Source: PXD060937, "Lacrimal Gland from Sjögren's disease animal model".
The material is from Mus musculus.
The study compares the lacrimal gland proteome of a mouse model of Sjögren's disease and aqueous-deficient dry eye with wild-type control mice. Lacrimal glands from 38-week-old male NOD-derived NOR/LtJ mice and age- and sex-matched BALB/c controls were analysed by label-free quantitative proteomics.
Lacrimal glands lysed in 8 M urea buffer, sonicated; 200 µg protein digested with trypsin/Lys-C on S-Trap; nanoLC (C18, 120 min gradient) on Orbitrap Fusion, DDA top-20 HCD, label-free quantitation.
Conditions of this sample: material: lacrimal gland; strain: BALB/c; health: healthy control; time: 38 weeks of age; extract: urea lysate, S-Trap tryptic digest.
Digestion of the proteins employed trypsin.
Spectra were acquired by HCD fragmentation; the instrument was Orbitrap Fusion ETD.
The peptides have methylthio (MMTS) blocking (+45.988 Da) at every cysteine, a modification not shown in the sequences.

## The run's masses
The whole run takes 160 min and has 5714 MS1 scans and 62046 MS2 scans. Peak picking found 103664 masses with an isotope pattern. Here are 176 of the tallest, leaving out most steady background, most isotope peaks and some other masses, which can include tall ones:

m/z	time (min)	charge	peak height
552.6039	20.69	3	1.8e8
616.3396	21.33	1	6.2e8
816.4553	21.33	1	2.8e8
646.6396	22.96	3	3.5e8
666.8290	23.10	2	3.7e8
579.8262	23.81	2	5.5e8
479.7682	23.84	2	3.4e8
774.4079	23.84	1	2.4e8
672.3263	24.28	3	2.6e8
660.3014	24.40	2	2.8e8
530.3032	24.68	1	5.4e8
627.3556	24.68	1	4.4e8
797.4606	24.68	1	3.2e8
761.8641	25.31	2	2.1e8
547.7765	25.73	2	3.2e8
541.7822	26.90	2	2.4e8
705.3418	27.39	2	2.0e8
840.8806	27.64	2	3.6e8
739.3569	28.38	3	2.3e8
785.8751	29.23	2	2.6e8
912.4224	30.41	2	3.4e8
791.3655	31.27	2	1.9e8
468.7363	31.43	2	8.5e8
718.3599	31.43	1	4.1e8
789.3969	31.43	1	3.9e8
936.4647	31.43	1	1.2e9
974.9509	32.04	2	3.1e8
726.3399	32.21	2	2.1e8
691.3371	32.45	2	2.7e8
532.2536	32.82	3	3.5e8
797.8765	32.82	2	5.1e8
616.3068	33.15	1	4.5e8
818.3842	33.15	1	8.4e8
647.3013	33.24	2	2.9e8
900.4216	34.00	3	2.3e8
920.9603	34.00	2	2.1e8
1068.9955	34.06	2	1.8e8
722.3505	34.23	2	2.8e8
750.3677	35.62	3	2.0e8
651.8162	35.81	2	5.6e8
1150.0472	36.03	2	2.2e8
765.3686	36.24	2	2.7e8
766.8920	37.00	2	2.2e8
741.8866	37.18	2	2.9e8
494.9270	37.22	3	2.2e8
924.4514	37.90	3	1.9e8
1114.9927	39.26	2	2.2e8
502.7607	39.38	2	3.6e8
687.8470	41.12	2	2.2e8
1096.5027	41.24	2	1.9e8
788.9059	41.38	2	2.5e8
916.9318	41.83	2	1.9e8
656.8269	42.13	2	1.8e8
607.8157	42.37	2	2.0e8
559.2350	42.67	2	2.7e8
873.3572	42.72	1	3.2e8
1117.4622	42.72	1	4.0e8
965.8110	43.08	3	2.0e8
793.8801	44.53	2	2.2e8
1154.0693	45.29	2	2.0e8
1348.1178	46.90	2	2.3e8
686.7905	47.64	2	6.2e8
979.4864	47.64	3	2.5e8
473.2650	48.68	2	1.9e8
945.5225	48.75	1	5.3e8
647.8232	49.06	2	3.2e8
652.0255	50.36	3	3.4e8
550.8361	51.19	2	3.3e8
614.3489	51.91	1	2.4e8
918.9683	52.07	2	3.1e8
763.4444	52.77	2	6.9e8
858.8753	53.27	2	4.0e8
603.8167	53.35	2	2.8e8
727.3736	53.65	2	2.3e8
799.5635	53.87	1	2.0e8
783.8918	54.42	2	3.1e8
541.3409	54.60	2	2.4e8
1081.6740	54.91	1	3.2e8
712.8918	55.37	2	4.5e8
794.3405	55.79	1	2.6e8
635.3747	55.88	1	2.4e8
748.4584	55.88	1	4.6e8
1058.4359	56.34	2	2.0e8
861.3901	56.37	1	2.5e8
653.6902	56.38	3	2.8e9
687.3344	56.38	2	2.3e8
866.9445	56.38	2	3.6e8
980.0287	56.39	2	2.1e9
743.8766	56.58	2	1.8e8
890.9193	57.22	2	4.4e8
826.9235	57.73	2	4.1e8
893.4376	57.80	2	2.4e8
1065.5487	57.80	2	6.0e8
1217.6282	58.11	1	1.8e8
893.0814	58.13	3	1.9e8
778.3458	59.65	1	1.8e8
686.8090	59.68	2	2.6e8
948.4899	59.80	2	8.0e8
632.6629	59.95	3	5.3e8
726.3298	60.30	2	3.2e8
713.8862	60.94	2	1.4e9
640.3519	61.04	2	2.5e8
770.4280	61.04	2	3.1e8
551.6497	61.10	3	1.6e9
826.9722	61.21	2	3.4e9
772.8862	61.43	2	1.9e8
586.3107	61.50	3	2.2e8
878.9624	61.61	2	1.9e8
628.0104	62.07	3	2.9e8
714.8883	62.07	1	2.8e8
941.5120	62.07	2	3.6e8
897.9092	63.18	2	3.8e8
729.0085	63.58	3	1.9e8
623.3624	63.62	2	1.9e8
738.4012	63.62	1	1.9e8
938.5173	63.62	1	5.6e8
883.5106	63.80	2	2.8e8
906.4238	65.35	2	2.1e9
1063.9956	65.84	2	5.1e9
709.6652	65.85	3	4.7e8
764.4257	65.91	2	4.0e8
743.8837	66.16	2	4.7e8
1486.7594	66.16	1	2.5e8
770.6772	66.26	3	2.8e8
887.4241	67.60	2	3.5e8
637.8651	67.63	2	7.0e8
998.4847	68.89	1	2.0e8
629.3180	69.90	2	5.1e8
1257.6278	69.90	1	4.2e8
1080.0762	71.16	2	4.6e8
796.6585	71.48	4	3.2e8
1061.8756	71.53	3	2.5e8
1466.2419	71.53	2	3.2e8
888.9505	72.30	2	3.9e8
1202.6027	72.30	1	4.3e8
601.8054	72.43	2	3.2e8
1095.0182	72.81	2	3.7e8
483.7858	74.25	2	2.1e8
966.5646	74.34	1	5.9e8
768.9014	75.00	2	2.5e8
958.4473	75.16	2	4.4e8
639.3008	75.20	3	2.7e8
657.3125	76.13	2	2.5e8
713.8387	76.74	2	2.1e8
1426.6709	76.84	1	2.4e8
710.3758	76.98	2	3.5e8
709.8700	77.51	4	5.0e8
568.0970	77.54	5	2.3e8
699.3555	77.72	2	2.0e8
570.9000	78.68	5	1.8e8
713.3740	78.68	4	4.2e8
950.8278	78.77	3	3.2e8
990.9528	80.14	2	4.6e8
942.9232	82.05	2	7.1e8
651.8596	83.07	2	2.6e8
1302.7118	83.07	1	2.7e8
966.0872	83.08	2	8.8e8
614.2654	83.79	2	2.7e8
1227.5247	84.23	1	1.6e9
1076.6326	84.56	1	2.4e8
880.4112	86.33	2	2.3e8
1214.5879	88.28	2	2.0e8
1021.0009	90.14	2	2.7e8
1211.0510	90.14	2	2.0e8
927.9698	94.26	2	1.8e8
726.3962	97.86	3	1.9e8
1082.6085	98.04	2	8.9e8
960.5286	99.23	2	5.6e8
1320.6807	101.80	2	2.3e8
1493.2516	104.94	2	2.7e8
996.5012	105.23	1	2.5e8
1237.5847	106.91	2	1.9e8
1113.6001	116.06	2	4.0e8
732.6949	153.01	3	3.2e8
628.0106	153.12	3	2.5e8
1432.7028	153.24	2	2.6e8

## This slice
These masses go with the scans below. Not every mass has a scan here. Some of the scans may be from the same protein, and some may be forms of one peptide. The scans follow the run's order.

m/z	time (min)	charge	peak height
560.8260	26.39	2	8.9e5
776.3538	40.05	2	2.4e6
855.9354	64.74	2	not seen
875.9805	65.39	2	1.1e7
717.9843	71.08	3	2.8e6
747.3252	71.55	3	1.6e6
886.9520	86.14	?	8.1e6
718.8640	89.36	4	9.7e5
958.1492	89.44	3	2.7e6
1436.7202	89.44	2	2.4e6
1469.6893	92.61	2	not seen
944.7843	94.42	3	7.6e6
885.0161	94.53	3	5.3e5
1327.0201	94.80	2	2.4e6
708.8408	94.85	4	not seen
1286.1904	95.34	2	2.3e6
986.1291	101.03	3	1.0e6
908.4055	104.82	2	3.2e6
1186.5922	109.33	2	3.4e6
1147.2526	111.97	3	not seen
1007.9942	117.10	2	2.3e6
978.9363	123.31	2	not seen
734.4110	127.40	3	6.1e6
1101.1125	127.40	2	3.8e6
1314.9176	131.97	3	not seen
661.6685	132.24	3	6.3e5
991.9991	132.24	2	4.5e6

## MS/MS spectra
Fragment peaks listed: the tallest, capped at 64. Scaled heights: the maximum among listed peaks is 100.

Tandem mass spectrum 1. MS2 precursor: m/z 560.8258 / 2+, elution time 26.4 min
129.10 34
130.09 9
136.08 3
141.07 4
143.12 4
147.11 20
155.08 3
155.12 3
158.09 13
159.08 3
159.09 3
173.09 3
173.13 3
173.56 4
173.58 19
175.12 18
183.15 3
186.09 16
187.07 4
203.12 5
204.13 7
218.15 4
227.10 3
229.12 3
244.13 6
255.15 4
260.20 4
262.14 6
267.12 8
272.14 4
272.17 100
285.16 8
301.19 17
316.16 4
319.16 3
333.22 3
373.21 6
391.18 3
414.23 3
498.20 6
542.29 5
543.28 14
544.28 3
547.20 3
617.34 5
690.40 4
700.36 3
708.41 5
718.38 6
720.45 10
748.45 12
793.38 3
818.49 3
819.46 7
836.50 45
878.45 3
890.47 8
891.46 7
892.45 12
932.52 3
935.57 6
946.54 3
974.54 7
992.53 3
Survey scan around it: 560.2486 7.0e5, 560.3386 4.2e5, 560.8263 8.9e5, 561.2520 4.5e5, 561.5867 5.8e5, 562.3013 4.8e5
Peak annotations: y7 = 836.50 | y1-H2O = 129.10 | y1 = 147.11 | b2 = 186.09 | a2 = 158.09 | b7 = 748.45 | a7 = 720.45 | y1-NH3 = 130.09 | b3 = 285.16 | b9 = 974.54 | y8 = 935.57 | y3 = 373.21 | a9 = 946.54 | y7-H2O = 818.49
Leading candidate: NAVPRPIPEK
Confidence: 0.50
Source protein: Transmembrane 9 superfamily member 3 (Tm9sf3, Q9ET30), if the peptide is right

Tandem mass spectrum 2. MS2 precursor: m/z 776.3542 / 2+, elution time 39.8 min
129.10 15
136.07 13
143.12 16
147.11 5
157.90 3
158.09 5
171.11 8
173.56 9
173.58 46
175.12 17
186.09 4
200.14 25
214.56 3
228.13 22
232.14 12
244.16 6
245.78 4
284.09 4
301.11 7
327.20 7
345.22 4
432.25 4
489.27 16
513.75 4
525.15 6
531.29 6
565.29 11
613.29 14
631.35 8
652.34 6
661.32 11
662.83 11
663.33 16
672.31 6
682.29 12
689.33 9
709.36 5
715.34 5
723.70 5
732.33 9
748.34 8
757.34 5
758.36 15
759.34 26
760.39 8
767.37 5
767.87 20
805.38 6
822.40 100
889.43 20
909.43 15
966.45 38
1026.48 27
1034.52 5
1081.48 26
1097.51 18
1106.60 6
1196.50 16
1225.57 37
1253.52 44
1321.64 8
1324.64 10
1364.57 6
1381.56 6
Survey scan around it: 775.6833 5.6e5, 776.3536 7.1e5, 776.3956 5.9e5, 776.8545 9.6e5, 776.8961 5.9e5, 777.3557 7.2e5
Peak annotations: y8 = 822.40 | y13 = 1253.52 | y10 = 966.45 | y11 = 1081.48 | y1 = 175.12 | y12 = 1196.50 | a2 = 143.12 | y5 = 489.27 | y9 = 909.43 | Imm-Y = 136.07 | y2 = 232.14 | y14-H2O^2 = 682.29 | b2 = 171.11 | int(QGD) = 301.11 | y14-NH3 = 1364.57 | y6 = 652.34 | y8-NH3 = 805.38 | y7 = 709.36 | y1-NH3 = 158.09 | y4 = 432.25 | y3 = 345.22 | int(QG) = 186.09
Leading candidate: GLQGDDGSP[Oxidation]GYGSIGR
Confidence: 0.90
Source protein: Collagen alpha-6(VI) chain (Col6a6, Q8C6K9)

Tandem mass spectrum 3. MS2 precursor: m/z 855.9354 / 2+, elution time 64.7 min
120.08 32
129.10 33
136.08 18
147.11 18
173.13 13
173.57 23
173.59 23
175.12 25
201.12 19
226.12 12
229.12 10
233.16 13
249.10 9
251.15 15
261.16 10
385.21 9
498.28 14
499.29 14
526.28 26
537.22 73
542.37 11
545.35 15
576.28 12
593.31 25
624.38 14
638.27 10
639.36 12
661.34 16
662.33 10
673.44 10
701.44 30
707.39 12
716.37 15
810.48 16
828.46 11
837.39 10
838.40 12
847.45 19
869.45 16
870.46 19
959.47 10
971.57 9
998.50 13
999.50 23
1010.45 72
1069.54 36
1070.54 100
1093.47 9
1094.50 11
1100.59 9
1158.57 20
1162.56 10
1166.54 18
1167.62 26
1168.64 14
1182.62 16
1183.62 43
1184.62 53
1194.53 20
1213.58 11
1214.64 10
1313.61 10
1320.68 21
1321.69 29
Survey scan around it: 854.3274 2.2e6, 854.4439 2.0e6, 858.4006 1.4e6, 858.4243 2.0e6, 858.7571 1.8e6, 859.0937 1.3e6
Peak annotations: y5 = 537.22 | y10 = 1010.45 | y1-H2O = 129.10 | Imm-F = 120.08 | b7 = 701.44 | y1 = 147.11 | y12 = 1166.54 | b5 = 545.35 | int(PGA) = 226.12 | y6 = 638.27 | a7 = 673.44 | y13 = 1313.61
Leading candidate: KGVLFGVPGAFTPGCSK
Confidence: 0.90
Source protein: Peroxiredoxin-5, mitochondrial (Prdx5, P99029)

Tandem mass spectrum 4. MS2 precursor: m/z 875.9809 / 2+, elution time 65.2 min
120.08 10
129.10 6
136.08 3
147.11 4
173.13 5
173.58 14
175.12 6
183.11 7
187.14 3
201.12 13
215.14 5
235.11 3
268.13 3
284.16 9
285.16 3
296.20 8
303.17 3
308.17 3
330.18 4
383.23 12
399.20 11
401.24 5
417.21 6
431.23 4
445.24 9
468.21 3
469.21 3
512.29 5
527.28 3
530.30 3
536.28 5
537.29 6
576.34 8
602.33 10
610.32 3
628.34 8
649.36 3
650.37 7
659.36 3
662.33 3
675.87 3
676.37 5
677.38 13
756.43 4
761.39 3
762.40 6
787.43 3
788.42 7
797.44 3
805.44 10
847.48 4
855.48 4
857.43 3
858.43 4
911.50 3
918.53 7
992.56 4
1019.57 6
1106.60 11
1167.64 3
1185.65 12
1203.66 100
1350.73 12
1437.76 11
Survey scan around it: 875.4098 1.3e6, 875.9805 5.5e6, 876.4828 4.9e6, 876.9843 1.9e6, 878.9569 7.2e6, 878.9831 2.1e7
Peak annotations: y12 = 1203.66 | b2 = 201.12 | y7 = 677.38 | b4-H2O = 383.23 | y12-H2O = 1185.65 | y13 = 1350.73 | y14 = 1437.76 | y11 = 1106.60 | y8 = 805.44 | y12^2 = 602.33 | Imm-F = 120.08 | int(LSFP) = 445.24 | b3-H2O = 296.20 | y6 = 576.34 | y9 = 918.53 | b2-H2O = 183.11 | y8-NH3 = 788.42 | y10 = 1019.57 | y1-H2O = 129.10 | int(TL) = 215.14 | a2 = 173.13 | b4 = 401.24 | y13^2 M+1 = 676.37 | y1 = 147.11 | y13^2 = 675.87 | int(PSTLQ) = 527.28 | b5-H2O = 530.30 | int(SF) = 235.11 | int(TL-CO) = 187.14 | y8-H2O = 787.43
Leading candidate: VTLSFPSTLQTGTGTLK
Confidence: 0.99
Source protein: Puromycin-sensitive aminopeptidase (Npepps, Q11011)

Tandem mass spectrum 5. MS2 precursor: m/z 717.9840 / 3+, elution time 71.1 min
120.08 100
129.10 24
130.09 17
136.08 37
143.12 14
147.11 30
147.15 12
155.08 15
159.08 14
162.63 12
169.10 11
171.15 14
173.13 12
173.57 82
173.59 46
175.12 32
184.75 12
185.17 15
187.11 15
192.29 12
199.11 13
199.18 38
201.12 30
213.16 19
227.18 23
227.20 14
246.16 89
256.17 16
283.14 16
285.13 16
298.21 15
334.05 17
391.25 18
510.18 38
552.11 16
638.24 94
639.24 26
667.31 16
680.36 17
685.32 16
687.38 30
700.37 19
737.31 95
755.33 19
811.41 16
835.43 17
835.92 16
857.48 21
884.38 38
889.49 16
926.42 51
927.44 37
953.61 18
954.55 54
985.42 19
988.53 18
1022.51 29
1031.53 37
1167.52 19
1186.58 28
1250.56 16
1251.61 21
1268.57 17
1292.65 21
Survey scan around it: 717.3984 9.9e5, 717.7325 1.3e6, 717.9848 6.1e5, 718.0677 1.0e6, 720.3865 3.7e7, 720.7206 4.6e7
Peak annotations: Imm-F = 120.08 | y6 = 737.31 | y5 = 638.24 | y2 = 246.16 | b8 = 926.42 | y4 = 510.18 | y7 = 884.38 | y1 = 175.12 | b11 = 1167.52 | y8 = 985.42 | b6 = 680.36 | b12 = 1268.57 | b3 = 283.14 | b12-H2O = 1250.56 | b2 = 155.08
Leading candidate: GPQLFHMDPSGTFVQCDAR
Confidence: 0.99
Source protein: Proteasome subunit alpha type-5 (Psma5, Q9Z2U1)

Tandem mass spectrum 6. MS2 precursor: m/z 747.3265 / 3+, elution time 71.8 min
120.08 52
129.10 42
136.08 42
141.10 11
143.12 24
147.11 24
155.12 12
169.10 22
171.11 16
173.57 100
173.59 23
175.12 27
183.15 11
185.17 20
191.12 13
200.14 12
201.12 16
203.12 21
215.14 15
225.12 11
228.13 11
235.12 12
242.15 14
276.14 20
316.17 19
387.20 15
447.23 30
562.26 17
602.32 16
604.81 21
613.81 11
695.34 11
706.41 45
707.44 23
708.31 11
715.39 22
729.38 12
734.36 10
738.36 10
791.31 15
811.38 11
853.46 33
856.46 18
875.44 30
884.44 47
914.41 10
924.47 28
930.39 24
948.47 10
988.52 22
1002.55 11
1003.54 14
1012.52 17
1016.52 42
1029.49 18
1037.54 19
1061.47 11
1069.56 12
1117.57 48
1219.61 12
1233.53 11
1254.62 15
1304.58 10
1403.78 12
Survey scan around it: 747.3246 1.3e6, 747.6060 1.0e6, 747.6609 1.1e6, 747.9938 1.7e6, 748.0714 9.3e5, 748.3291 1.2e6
Peak annotations: Imm-F = 120.08 | y5 = 447.23 | y1 = 175.12 | a2 = 185.17 | y6 = 562.26 | y15^2 = 791.31 | y12 = 1233.53 | y10 = 1061.47 | y14-NH3^2 = 708.31 | y9 = 914.41 | y13 = 1304.58
Leading candidate: VIPAFMCQAGDFTNHN[Deamidated]GTGGR
Confidence: 0.90
Source protein: Peptidyl-prolyl cis-trans isomerase F, mitochondrial (Ppif, Q99KR7)

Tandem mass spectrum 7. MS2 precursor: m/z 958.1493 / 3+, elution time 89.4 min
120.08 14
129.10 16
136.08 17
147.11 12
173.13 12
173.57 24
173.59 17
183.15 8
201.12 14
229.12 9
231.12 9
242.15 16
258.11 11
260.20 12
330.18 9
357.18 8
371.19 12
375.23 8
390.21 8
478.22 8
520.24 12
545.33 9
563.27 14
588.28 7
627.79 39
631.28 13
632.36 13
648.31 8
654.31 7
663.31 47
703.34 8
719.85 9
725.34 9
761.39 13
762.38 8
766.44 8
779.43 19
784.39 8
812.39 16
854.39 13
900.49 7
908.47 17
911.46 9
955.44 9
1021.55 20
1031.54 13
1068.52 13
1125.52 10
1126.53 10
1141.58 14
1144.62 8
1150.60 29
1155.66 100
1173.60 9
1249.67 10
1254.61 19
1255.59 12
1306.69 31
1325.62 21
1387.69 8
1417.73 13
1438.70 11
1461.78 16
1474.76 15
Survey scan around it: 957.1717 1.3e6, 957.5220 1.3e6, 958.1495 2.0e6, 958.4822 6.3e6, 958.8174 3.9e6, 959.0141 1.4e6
Peak annotations: b12^2 = 663.31 | b11^2 = 627.79 | y12 = 1306.69 | y10 = 1150.60 | b12 = 1325.62 | y9 = 1021.55 | y7 = 779.43 | Imm-Y = 136.08 | y8 = 908.47 | y1-H2O = 129.10 | int(LQ) = 242.15 | b15^2 = 812.39 | Imm-F = 120.08 | b2 = 201.12 | b10^2 = 563.27 | y6 = 632.36 | b7 = 854.39 | b9 = 1068.52 | y13-NH3 = 1417.73 | y2 = 260.20 | int(LGEA) = 371.19 | a2 = 173.13 | y1 = 147.11 | int(GEA) = 258.11 | b13 = 1438.70 | b10 M+1 = 1126.53 | y11 = 1249.67 | b10 = 1125.52 | int(VE) = 229.12 | b6 = 725.34 | y5 = 545.33 | b8 = 955.44 | b13^2 = 719.85 | int(LEF) = 390.21 | y3 = 375.23 | b8^2 = 478.22 | b12-H2O^2 = 654.31 | b5 = 588.28
Leading candidate: SISHYHETLGEALQGVELEFSGLDIK
Confidence: 0.99
Source protein: Transmembrane 9 superfamily member 3 (Tm9sf3, Q9ET30)

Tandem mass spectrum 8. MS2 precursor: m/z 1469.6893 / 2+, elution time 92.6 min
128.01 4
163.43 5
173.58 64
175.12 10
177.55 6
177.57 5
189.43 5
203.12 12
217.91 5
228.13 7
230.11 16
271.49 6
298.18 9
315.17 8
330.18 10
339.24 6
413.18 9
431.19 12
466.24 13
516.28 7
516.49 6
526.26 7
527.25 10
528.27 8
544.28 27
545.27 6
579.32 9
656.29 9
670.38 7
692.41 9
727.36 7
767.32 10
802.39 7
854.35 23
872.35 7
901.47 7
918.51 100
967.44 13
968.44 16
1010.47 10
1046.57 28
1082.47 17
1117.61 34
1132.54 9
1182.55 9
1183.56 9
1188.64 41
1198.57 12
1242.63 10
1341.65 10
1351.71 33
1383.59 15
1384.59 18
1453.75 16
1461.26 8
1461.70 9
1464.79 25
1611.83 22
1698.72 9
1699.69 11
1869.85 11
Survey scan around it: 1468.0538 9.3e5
Peak annotations: b5 = 544.28 | y7 = 854.35 | y12 M+1 = 1384.59 | y9 = 1082.47 | b2 = 230.11 | y8 M+1 = 968.44 | y12 = 1383.59 | y8 = 967.44 | b4 = 431.19 | y6 = 767.32 | b5-NH3 = 527.25 | y1 = 175.12 | b4-H2O = 413.18 | a5 = 516.28 | b5-H2O = 526.26
Leading candidate: TQSNLPTSLEGLSNLSDVDLSCNDLTR
Confidence: 0.90
Source protein: Protein flightless-1 homolog (Flii, Q9JJ28)

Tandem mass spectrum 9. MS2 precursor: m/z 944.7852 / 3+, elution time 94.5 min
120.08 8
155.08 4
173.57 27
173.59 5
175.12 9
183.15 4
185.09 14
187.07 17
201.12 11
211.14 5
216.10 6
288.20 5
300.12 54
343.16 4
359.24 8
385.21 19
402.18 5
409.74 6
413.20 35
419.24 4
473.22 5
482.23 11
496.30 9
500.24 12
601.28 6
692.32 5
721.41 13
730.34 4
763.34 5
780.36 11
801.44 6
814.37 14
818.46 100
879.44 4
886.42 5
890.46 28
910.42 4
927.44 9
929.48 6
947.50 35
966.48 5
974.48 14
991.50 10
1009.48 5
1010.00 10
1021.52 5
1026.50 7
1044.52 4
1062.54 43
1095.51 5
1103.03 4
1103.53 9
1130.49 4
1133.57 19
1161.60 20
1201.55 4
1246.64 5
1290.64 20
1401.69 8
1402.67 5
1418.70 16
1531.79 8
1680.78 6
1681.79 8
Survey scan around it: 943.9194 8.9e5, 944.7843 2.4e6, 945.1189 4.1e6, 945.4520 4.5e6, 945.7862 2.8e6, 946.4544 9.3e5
Peak annotations: y7 = 818.46 | b3 = 300.12 | y9 = 1062.54 | b4 = 413.20 | y8 = 947.50 | y11 = 1290.64 | y10 = 1161.60 | a4 = 385.21 | int(AD) = 187.07 | y12 = 1418.70 | b7 = 814.37 | y17^2 = 974.48 | b2 = 185.09 | y6 = 721.41 | b5 = 500.24 | b5-H2O = 482.23 | int(IS) = 201.12 | y18^2 = 1010.00 | y1 = 175.12 | y4 = 496.30 | y19^2 M+1 = 1103.53 | y3 = 359.24 | y12-NH3 = 1401.69 | y14 M+1 = 1681.79 | y13 = 1531.79 | int(SQ) = 216.10 | y7-NH3 = 801.44 | y14 = 1680.78 | int(PLCLQ) = 601.28 | y7^2 = 409.74 | y2 = 288.20 | int(SQW) = 402.18 | int(PL) = 211.14 | int(PL-CO) = 183.15 | y9-H2O = 1044.52 | y19^2 = 1103.03 | int(GP) = 155.08
Leading candidate: [Acetyl]-AADISQWAGPLCLQEVDEPPQHALR
Confidence: 0.99
Source protein: Phosphatidylethanolamine-binding protein 1 (Pebp1, P70296)

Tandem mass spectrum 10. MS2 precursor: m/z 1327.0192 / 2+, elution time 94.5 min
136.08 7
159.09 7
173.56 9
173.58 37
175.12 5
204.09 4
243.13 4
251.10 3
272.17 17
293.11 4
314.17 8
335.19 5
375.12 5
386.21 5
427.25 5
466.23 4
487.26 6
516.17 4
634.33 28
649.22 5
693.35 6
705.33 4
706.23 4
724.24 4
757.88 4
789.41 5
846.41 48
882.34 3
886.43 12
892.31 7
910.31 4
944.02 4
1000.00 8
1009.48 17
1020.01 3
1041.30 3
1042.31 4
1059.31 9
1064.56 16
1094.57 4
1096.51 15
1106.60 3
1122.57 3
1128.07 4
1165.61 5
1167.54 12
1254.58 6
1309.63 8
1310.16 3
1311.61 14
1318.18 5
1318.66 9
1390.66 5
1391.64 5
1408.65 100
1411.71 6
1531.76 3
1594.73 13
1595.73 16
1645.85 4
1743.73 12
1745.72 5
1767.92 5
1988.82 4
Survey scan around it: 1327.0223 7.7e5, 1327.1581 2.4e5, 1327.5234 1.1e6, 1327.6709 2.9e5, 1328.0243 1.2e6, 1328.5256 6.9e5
Peak annotations: y13 = 1408.65 | y7 = 846.41 | y5 = 634.33 | y8 = 1009.48 | y2 = 272.17 | y14 M+1 = 1595.73 | y9 = 1096.51 | y12 = 1311.61 | y14 = 1594.73 | y15 = 1743.73 | y10 = 1167.54 | b9 = 1059.31 | Imm-W = 159.09 | Imm-Y = 136.08 | b8-H2O = 892.31 | y11 = 1254.58 | y4 = 487.26 | y13-H2O = 1390.66 | y13-NH3 = 1391.64 | y1 = 175.12 | b4 = 375.12 | b6-H2O = 649.22 | y3 = 386.21 | b8 = 910.31 | int(YE) = 293.11 | b7 = 724.24 | b7-H2O = 706.23 | b9-H2O = 1041.30 | int(SY) = 251.10
Leading candidate: DGSDYEGWCWPGSASYPDFTNPR
Confidence: 0.99
Source protein: Neutral alpha-glucosidase AB (Ganab, Q8BHN3)

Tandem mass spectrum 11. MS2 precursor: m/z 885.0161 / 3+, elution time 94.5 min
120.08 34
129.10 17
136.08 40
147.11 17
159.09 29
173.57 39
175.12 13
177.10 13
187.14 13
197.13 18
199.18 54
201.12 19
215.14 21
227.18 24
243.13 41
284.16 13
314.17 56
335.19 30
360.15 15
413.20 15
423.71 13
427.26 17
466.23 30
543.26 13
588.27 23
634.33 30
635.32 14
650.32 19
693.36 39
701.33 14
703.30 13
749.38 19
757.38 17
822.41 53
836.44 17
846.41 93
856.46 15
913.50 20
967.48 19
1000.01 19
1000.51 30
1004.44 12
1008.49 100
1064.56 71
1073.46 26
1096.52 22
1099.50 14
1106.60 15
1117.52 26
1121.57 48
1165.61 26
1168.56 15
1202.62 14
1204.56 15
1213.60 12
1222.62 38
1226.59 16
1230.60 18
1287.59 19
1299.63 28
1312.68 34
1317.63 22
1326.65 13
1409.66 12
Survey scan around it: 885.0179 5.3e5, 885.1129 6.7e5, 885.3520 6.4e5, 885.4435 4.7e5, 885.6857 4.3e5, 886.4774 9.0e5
The same neutral mass as scan 10, in a different charge state and at about the same time. Shared peaks include scan 10's y1, y5, y7 and y9.
Peak annotations: y7 = 846.41 | Imm-Y = 136.08 | Imm-F = 120.08 | y5 = 634.33 | Imm-W = 159.09 | y9 = 1096.52 | y7^2 = 423.71 | y1 = 175.12
Leading candidate: DGSDYEGWCWPGSASYPDFTNPR
Confidence: 0.60
Source protein: Neutral alpha-glucosidase AB (Ganab, Q8BHN3), if the peptide is right

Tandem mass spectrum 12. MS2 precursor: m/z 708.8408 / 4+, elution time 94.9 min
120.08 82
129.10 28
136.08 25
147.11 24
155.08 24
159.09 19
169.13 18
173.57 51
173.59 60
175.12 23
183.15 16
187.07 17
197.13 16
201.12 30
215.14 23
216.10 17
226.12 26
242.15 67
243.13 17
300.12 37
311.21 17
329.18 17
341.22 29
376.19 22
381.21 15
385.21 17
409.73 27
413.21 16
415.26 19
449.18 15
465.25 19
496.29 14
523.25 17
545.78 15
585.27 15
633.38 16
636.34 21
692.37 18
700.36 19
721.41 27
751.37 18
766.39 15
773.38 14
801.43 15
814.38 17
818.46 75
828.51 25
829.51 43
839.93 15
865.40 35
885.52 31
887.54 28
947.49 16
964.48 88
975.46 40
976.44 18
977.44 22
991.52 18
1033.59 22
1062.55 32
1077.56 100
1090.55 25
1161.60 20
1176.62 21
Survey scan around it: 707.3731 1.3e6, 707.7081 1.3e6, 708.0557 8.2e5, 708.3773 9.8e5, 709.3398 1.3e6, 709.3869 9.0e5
Same neutral mass as scan 9, at another charge and at about the same time. Shared peaks include that scan's y1, y4, y6, y7, y7^2, y8, y9 and y10.
Peak annotations: y7 = 818.46 | b3 = 300.12 | y9 = 1062.55 | y6 = 721.41 | y7^2 = 409.73 | int(AGP) = 226.12 | y1 = 175.12 | y10 = 1161.60 | Imm-W = 159.09 | y8-H2O^2 = 465.25 | a4 = 385.21 | int(ISQ) = 329.18 | b7 = 814.38 | y9-NH3^2 = 523.25 | y8 = 947.49 | b4 = 413.21 | y7-NH3 = 801.43 | y13^2 = 766.39 | y4 = 496.29
Leading candidate: [Acetyl]-AADISQWAGPLCLQEVDEPPQHALR
Confidence: 0.90
Source protein: Phosphatidylethanolamine-binding protein 1 (Pebp1, P70296)
Probably co-isolated: GALVIVNDLGGDFK (2+), giving y1 = 147.11 | b3 = 242.15 | b4 = 341.22 | y6 = 636.34 | y7 = 751.37 | y9 = 964.48 | y10 = 1077.56 | y11 = 1176.62

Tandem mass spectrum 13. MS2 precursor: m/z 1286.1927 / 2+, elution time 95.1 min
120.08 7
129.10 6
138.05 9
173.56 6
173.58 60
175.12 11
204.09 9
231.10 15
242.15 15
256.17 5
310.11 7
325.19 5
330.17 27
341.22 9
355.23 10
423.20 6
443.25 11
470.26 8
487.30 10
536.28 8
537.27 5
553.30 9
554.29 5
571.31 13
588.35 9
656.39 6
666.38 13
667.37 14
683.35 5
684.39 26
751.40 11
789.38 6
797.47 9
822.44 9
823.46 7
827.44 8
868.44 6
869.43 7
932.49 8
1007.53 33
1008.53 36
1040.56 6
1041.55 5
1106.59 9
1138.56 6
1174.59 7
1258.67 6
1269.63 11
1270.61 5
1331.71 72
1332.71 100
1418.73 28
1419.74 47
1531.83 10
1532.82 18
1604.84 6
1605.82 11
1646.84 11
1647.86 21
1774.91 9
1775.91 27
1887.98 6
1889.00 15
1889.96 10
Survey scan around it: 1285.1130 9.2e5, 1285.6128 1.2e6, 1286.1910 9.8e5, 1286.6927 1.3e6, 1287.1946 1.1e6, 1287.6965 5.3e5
Peak annotations: y13 M+1 = 1332.71 | y13 = 1331.71 | y14 M+1 = 1419.74 | y10 M+1 = 1008.53 | y10 = 1007.53 | y14 = 1418.73 | b3 = 330.17 | b6 = 684.39 | y15 M+1 = 1532.82 | b2 = 231.10 | int(LQ) = 242.15 | b6-NH3 = 667.37 | b6-H2O = 666.38 | b5 = 571.31 | y7 = 751.40 | b4 = 443.25 | y1 = 175.12 | y16 = 1646.84 | int(LQL) = 355.23 | y15 = 1531.83 | y5 = 487.30 | b7 = 797.47 | b5-H2O = 553.30 | int(VLQ) = 341.22 | y6 = 588.35 | y11 = 1106.59 | y8 = 822.44 | y17 = 1774.91 | int(EVLQ) = 470.26 | y9-H2O = 932.49 | y18 = 1887.98 | b15-NH3 = 1604.84 | b9 = 1040.56 | int(AAL) = 256.17 | int(PQV) = 325.19 | b5-NH3 = 554.29
Leading candidate: TEVLQLIQDLSPQVGQAYTGAALR
Confidence: 0.99
Source protein: a variant or close relative of Collagen alpha-6(VI) chain (Col6a6, Q8C6K9)

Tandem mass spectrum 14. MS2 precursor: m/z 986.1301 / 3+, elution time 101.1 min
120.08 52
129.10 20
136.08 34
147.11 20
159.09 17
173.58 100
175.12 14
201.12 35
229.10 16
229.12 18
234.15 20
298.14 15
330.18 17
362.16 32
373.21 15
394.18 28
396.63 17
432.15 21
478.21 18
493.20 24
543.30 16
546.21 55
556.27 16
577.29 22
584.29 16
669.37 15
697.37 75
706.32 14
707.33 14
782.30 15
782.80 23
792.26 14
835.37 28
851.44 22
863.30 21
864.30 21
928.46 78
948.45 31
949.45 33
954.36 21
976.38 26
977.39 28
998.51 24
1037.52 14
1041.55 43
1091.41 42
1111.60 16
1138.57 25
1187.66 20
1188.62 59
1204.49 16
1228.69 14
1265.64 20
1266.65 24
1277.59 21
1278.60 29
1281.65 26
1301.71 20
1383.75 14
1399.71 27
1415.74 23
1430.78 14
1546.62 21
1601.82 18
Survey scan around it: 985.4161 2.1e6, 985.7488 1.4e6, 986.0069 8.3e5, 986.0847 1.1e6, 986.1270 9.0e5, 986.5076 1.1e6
Peak annotations: b6 = 697.37 | Imm-F = 120.08 | Imm-Y = 136.08 | b9 = 998.51 | b8 = 851.44 | y13 = 1546.62 | y1 = 147.11 | y1-H2O = 129.10 | b5 = 584.29 | b10 = 1111.60
Leading candidate: HFADLLPGFLQAVNDSCYQNDDSVLK picked at isotope +1
Confidence: 0.65
Source protein: Importin-5 (Ipo5, Q8BKC5), if the peptide is right

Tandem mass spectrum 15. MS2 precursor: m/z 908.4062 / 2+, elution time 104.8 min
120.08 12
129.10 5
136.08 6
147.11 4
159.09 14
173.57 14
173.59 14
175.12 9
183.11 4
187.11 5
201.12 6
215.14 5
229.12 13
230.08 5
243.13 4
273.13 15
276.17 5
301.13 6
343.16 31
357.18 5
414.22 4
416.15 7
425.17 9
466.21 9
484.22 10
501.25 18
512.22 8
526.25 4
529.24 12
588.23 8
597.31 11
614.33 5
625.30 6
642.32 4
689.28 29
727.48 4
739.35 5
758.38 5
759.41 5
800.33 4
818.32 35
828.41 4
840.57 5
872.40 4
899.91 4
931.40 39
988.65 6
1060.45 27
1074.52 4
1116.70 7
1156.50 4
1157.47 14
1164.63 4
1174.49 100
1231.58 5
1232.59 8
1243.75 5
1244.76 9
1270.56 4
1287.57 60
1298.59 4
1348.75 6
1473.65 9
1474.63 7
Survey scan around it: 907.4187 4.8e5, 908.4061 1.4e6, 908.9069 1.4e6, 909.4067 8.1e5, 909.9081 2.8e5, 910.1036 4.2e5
Peak annotations: y9 = 1174.49 | y10 = 1287.57 | y7 = 931.40 | y6 = 818.32 | b3 = 343.16 | y5 = 689.28 | y8 = 1060.45 | a4 = 501.25 | int(NW-CO) = 273.13 | Imm-W = 159.09 | y9-NH3 = 1157.47 | b2 = 229.12 | b4 = 529.24 | y1 = 175.12 | y3 = 425.17 | y11 = 1473.65 | y7^2 = 466.21 | y4 = 588.23 | b4-NH3 = 512.22 | int(DNW) = 416.15 | Imm-Y = 136.08 | a2 = 201.12 | b5-NH3 = 625.30 | int(NW) = 301.13 | b6-NH3 = 739.35 | int(LNE) = 357.18 | y2 = 276.17 | int(EL-CO) = 215.14 | int(DN) = 230.08 | y10-NH3 = 1270.56 | b5 = 642.32 | int(NWL) = 414.22 | int(EL) = 243.13
Leading candidate: LDNWLNELETYCTR
Confidence: 0.99
Source protein: Ras-related protein Rab-18 (Rab18, P35293)

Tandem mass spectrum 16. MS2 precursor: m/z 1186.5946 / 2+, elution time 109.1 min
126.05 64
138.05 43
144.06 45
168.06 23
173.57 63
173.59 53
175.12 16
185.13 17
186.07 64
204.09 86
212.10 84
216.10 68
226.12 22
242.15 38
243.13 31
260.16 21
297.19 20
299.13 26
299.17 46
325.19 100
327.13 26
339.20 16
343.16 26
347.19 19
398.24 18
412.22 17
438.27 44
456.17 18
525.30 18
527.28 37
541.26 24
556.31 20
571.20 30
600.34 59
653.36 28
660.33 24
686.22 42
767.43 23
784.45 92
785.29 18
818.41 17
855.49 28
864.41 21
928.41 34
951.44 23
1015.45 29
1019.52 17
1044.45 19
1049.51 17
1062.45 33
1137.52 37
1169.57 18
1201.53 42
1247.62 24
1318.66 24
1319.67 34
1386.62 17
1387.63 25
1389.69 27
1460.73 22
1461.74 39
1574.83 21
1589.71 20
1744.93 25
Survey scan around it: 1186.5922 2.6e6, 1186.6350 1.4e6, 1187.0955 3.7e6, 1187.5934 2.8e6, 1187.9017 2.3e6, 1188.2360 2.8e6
Peak annotations: y7 = 784.45 | b3 = 299.17 | y2-H2O = 242.15 | b5 = 527.28 | y2-NH3 = 243.13 | y8 = 855.49 | y7-NH3 = 767.43 | y2 = 260.16 | y3 = 347.19 | b4 = 398.24 | b2 = 185.13
Leading candidate: ALNVEPDGTGLTCSLAPNILSQL
Confidence: 0.90
Source protein: Peroxiredoxin-5, mitochondrial (Prdx5, P99029)

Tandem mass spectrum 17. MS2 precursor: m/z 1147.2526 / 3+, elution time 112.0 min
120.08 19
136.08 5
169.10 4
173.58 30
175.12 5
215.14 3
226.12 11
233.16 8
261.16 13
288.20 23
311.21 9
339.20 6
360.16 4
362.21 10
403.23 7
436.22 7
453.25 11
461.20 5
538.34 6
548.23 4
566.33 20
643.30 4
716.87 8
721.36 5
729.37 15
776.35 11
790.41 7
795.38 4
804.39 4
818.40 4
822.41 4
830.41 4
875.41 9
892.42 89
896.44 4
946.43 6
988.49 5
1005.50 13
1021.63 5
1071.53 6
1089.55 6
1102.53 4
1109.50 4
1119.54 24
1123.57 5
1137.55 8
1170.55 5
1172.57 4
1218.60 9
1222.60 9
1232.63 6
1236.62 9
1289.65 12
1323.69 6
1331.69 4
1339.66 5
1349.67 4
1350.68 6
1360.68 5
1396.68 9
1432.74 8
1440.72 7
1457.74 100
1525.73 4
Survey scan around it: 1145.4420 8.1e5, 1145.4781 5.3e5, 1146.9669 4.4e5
Peak annotations: y13 = 1457.74 | y7 = 892.42 | y9 = 1119.54 | y2 = 288.20 | int(PAGINI) = 566.33 | Imm-F = 120.08 | y13^2 = 729.37 | y8 = 1005.50 | b2 = 261.16 | y11 = 1289.65 | int(PAG) = 226.12 | int(PAGIN) = 453.25 | b3 = 362.21 | b11 = 1236.62 | b11-H2O = 1218.60 | b10 = 1137.55 | b13-H2O = 1432.74 | a2 = 233.16 | y3 = 403.23 | y13-NH3 = 1440.72 | int(GIPA) = 339.20 | y10 = 1232.63 | int(TPDF) = 461.20 | b6 = 721.36 | y12 = 1360.68 | y1 = 175.12 | Imm-Y = 136.08 | y9-NH3 = 1102.53 | int(PA) = 169.10 | int(PDFTS) = 548.23 | b7 = 822.41 | b7-H2O = 804.39 | int(PDF) = 360.16 | b12-H2O = 1331.69 | int(LT) = 215.14
Leading candidate: FLTPDFTSLDVLTFAGSGIPAGINIPNYDDLR
Confidence: 0.99
Source protein: Dipeptidyl peptidase 3 (Dpp3, Q99KK7)

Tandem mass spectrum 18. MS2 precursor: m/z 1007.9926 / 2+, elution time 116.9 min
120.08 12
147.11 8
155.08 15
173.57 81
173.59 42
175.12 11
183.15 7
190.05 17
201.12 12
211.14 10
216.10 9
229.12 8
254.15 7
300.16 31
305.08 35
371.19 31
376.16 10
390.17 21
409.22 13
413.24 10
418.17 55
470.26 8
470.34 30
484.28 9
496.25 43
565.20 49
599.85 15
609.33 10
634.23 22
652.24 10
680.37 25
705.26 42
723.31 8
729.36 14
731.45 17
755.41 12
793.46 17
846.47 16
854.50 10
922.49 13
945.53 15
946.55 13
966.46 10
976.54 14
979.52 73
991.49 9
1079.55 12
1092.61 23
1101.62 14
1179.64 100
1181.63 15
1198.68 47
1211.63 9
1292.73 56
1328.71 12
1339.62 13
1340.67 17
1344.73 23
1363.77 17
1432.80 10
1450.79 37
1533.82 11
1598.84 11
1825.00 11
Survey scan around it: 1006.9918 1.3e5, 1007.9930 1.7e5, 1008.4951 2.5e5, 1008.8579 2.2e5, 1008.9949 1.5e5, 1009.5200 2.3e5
Peak annotations: y11 = 1179.64 | y9 = 979.52 | y12 = 1292.73 | b3 = 418.17 | b4 = 565.20 | y4 = 496.25 | b6-H2O = 705.26 | y14 = 1450.79 | b2 = 305.08 | y6 = 680.37 | y10 = 1092.61 | b5-H2O = 634.23 | a3 = 390.17 | y7 = 793.46 | y13 = 1363.77 | b1 = 190.05 | y3 = 409.22 | y8 = 922.49 | Imm-F = 120.08 | int(LS) = 201.12 | y1 = 175.12 | y5 = 609.33 | b5 = 652.24 | int(DLM[Oxidation]) = 376.16 | y14-H2O = 1432.80 | int(LGEL) = 413.24 | int(DL) = 229.12
Leading candidate: [Acetyl]-M[Oxidation]DLM[Oxidation]SALSLGELALSFSR
Confidence: 0.99
Source protein: Trimeric intracellular cation channel type A (Tmem38a, Q3TMP8)
Probably co-isolated: ADIALVELLYHVEELDPGVVDNFPLLK (3+), giving y1 = 147.11 | b3 = 300.16 | b4 = 371.19 | y4 = 470.34 | b5 = 484.28 | y6 = 731.45 | y7 = 846.47 | b10 = 1101.62 | y11 = 1198.68

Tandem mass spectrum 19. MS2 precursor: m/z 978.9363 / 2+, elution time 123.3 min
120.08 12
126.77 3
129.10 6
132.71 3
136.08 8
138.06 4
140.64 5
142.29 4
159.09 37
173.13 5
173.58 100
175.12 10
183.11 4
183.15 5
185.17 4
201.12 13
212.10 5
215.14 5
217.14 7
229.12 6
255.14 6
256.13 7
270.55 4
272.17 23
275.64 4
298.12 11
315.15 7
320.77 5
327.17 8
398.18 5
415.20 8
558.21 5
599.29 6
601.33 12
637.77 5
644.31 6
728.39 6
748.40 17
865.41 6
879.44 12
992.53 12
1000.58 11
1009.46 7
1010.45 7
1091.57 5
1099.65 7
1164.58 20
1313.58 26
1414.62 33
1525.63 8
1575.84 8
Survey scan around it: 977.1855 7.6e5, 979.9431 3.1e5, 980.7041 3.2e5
Peak annotations: Imm-W = 159.09 | y12 = 1414.62 | y11 = 1313.58 | y2 = 272.17 | y10 = 1164.58 | y6 = 748.40 | a2 = 201.12 | y5 = 601.33 | y8 = 992.53 | y7 = 879.44 | Imm-F = 120.08 | y1 = 175.12 | y13-NH3 = 1525.63 | b3 = 415.20 | int(WQ) = 315.15 | y2-NH3 = 255.14 | b2 = 229.12 | b5 = 644.31
Leading candidate: DLWQTCGDLMFSLEPR
Confidence: 0.99
Source protein: Dipeptidyl peptidase 3 (Dpp3, Q99KK7)

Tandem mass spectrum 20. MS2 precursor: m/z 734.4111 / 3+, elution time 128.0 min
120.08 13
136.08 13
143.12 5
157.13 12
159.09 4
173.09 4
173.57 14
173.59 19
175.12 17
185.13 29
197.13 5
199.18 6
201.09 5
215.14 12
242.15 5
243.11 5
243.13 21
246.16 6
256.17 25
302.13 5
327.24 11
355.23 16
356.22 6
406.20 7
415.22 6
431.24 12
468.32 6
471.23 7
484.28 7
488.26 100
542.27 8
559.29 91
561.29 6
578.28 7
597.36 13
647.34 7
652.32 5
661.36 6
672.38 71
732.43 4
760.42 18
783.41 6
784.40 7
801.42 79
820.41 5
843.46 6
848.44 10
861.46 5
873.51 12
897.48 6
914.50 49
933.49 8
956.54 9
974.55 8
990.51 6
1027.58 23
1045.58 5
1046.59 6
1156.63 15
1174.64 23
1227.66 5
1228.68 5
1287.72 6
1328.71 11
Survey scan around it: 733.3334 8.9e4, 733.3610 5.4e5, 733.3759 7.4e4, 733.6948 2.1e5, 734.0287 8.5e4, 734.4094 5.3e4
Peak annotations: y5 = 488.26 | y6 = 559.29 | y8 = 801.42 | y7 = 672.38 | y9 = 914.50 | b2 = 185.13 | b3 = 256.17 | b11 = 1174.64 | y10 = 1027.58 | int(LE) = 243.13 | b7 = 760.42 | y1 = 175.12 | b4 = 355.23 | y11 = 1156.63 | Imm-Y = 136.08 | b6 = 597.36 | y4 = 431.24 | b8 = 873.51 | int(LT) = 215.14 | a2 = 157.13 | y13 = 1328.71 | a4 = 327.24 | b9-H2O = 956.54 | y6-NH3 = 542.27 | b9 = 974.55 | y8-NH3 = 784.40 | y5-NH3 = 471.23 | int(LEY) = 406.20 | y2 = 246.16 | y8-H2O = 783.41 | b12 = 1287.72 | y9-NH3 = 897.48 | int(LTAE) = 415.22 | b5 = 468.32 | y12 = 1227.66 | int(AAV) = 242.15 | int(AGN) = 243.11 | int(AE) = 201.09 | int(TAE) = 302.13 | int(LT-H2O) = 197.13 | int(TA) = 173.09 | a7 = 732.43
Leading candidate: LAAVLEYLTAEILELAGNAAR
Confidence: 0.99
Source protein: Histone H2A.J (H2aj, Q8R1M2) (or a close relative)

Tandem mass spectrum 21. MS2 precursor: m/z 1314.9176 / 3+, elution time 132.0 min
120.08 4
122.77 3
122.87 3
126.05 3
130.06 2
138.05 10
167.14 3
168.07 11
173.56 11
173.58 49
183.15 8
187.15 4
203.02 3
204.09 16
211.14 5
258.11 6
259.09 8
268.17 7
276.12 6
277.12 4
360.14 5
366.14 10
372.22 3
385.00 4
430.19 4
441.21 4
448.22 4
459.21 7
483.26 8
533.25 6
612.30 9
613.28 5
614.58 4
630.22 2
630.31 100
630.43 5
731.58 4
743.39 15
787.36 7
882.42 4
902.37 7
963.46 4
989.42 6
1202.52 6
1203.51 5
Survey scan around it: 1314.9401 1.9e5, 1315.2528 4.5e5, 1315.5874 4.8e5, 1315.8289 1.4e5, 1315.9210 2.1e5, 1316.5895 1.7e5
Peak annotations: y6 = 630.31 | y7 = 743.39 | y6-H2O = 612.30 | int(IP-CO) = 183.15 | y2-NH3 = 259.09 | int(PLGSQ) = 483.26 | b9 = 902.37 | b8 = 787.36 | int(PLG) = 268.17 | b12 = 1202.52 | b10 = 989.42 | y2-H2O = 258.11 | y2 = 276.12 | y5 = 533.25 | int(EET) = 360.14 | y6-NH3 = 613.28 | int(IP) = 211.14 | b5 = 430.19 | int(EF) = 277.12 | Imm-F = 120.08
Leading candidate: GGVDTDELDSNVDDWEEETIEFFVTEEVIPLGSQE
Confidence: 0.90
Source protein: Eukaryotic translation initiation factor 3 subunit B (Eif3b, Q8JZQ9)

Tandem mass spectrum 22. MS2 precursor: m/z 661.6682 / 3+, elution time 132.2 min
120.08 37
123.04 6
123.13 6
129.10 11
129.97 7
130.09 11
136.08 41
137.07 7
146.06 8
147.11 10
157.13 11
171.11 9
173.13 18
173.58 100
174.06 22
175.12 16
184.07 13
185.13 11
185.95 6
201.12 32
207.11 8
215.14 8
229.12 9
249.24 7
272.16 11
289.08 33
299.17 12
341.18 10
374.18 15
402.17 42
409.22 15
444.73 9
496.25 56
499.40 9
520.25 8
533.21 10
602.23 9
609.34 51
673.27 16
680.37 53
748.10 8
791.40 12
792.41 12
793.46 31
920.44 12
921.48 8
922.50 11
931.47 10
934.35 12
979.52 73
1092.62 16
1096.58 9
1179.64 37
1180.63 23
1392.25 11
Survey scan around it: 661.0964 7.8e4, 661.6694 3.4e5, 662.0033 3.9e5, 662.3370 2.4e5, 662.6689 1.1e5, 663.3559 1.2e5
Relative to scan 18, the neutral mass is about 31.99 Da lighter. The peaks in common include scan 18's y4, y5, y6, y7, y8, y9, y10 and y11. Moved by the same mass: scan 18's b4 to 533.21.
Peak annotations: y9 = 979.52 | y4 = 496.25 | y6 = 680.37 | y5 = 609.34 | b3 = 402.17 | Imm-F = 120.08 | y11 = 1179.64 | b2 = 289.08 | int(LS) = 201.12 | y7 = 793.46 | b1 = 174.06 | int(LS-CO) = 173.13 | y10 = 1092.62 | y1 = 175.12 | b6-H2O = 673.27 | y3 = 409.22 | a3 = 374.18 | int(AL-CO) = 157.13 | int(SAL) = 272.16 | y8 = 922.50 | int(AL) = 185.13 | b4 = 533.21 | b5-H2O = 602.23 | int(LG) = 171.11 | int(DL) = 229.12 | a1 = 146.06
Leading candidate: [Acetyl]-MDLMSALSLGELALSFSR
Confidence: 0.99
Source protein: Trimeric intracellular cation channel type A (Tmem38a, Q3TMP8)

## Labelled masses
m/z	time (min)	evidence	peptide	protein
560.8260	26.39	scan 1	NAVPRPIPEK (only a guess)	Tm9sf3, if the peptide is right
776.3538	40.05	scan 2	GLQGDDGSP[Oxidation]GYGSIGR	Col6a6
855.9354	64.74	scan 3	KGVLFGVPGAFTPGCSK	Prdx5
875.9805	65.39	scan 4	VTLSFPSTLQTGTGTLK	Npepps
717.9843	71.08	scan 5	GPQLFHMDPSGTFVQCDAR	Psma5
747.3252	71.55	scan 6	VIPAFMCQAGDFTNHN[Deamidated]GTGGR	Ppif
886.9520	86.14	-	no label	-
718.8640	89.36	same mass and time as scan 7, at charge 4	SISHYHETLGEALQGVELEFSGLDIK	Tm9sf3
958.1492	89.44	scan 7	SISHYHETLGEALQGVELEFSGLDIK	Tm9sf3
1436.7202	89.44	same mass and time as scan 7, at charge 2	SISHYHETLGEALQGVELEFSGLDIK	Tm9sf3
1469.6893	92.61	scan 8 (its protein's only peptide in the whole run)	TQSNLPTSLEGLSNLSDVDLSCNDLTR	Flii (rests on one peptide)
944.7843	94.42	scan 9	[Acetyl]-AADISQWAGPLCLQEVDEPPQHALR	Pebp1
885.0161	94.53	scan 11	DGSDYEGWCWPGSASYPDFTNPR (uncertain)	Ganab, if the peptide is right
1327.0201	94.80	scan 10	DGSDYEGWCWPGSASYPDFTNPR	Ganab
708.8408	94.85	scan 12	[Acetyl]-AADISQWAGPLCLQEVDEPPQHALR	Pebp1
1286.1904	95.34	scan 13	TEVLQLIQDLSPQVGQAYTGAALR	a variant or close relative of Col6a6
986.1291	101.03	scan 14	HFADLLPGFLQAVNDSCYQNDDSVLK picked at isotope +1 (uncertain)	Ipo5, if the peptide is right
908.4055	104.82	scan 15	LDNWLNELETYCTR	Rab18
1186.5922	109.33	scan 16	ALNVEPDGTGLTCSLAPNILSQL	Prdx5
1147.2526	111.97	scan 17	FLTPDFTSLDVLTFAGSGIPAGINIPNYDDLR	Dpp3
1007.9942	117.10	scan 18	[Acetyl]-M[Oxidation]DLM[Oxidation]SALSLGELALSFSR	Tmem38a
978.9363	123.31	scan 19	DLWQTCGDLMFSLEPR	Dpp3
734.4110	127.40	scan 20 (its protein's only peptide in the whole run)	LAAVLEYLTAEILELAGNAAR	H2aj (or a close relative) (rests on one peptide)
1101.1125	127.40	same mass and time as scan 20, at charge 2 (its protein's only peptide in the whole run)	LAAVLEYLTAEILELAGNAAR	H2aj (or a close relative) (rests on one peptide)
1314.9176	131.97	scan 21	GGVDTDELDSNVDDWEEETIEFFVTEEVIPLGSQE	Eif3b
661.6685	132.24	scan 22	[Acetyl]-MDLMSALSLGELALSFSR	Tmem38a
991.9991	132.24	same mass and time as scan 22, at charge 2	[Acetyl]-MDLMSALSLGELALSFSR	Tmem38a

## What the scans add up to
- Scans 2 and 13: 2 peptides of Collagen alpha-6(VI) chain (Col6a6, Q8C6K9) or of its close relatives.
- Scans 3 and 16: 2 peptides of Peroxiredoxin-5, mitochondrial (Prdx5, P99029). These scans cover residues 82-98 and 188-210 of its 210 residues.
- Scans 17 and 19: 2 peptides of Dipeptidyl peptidase 3 (Dpp3, Q99KK7). These scans cover residues 142-157 and 368-399 of its 738 residues.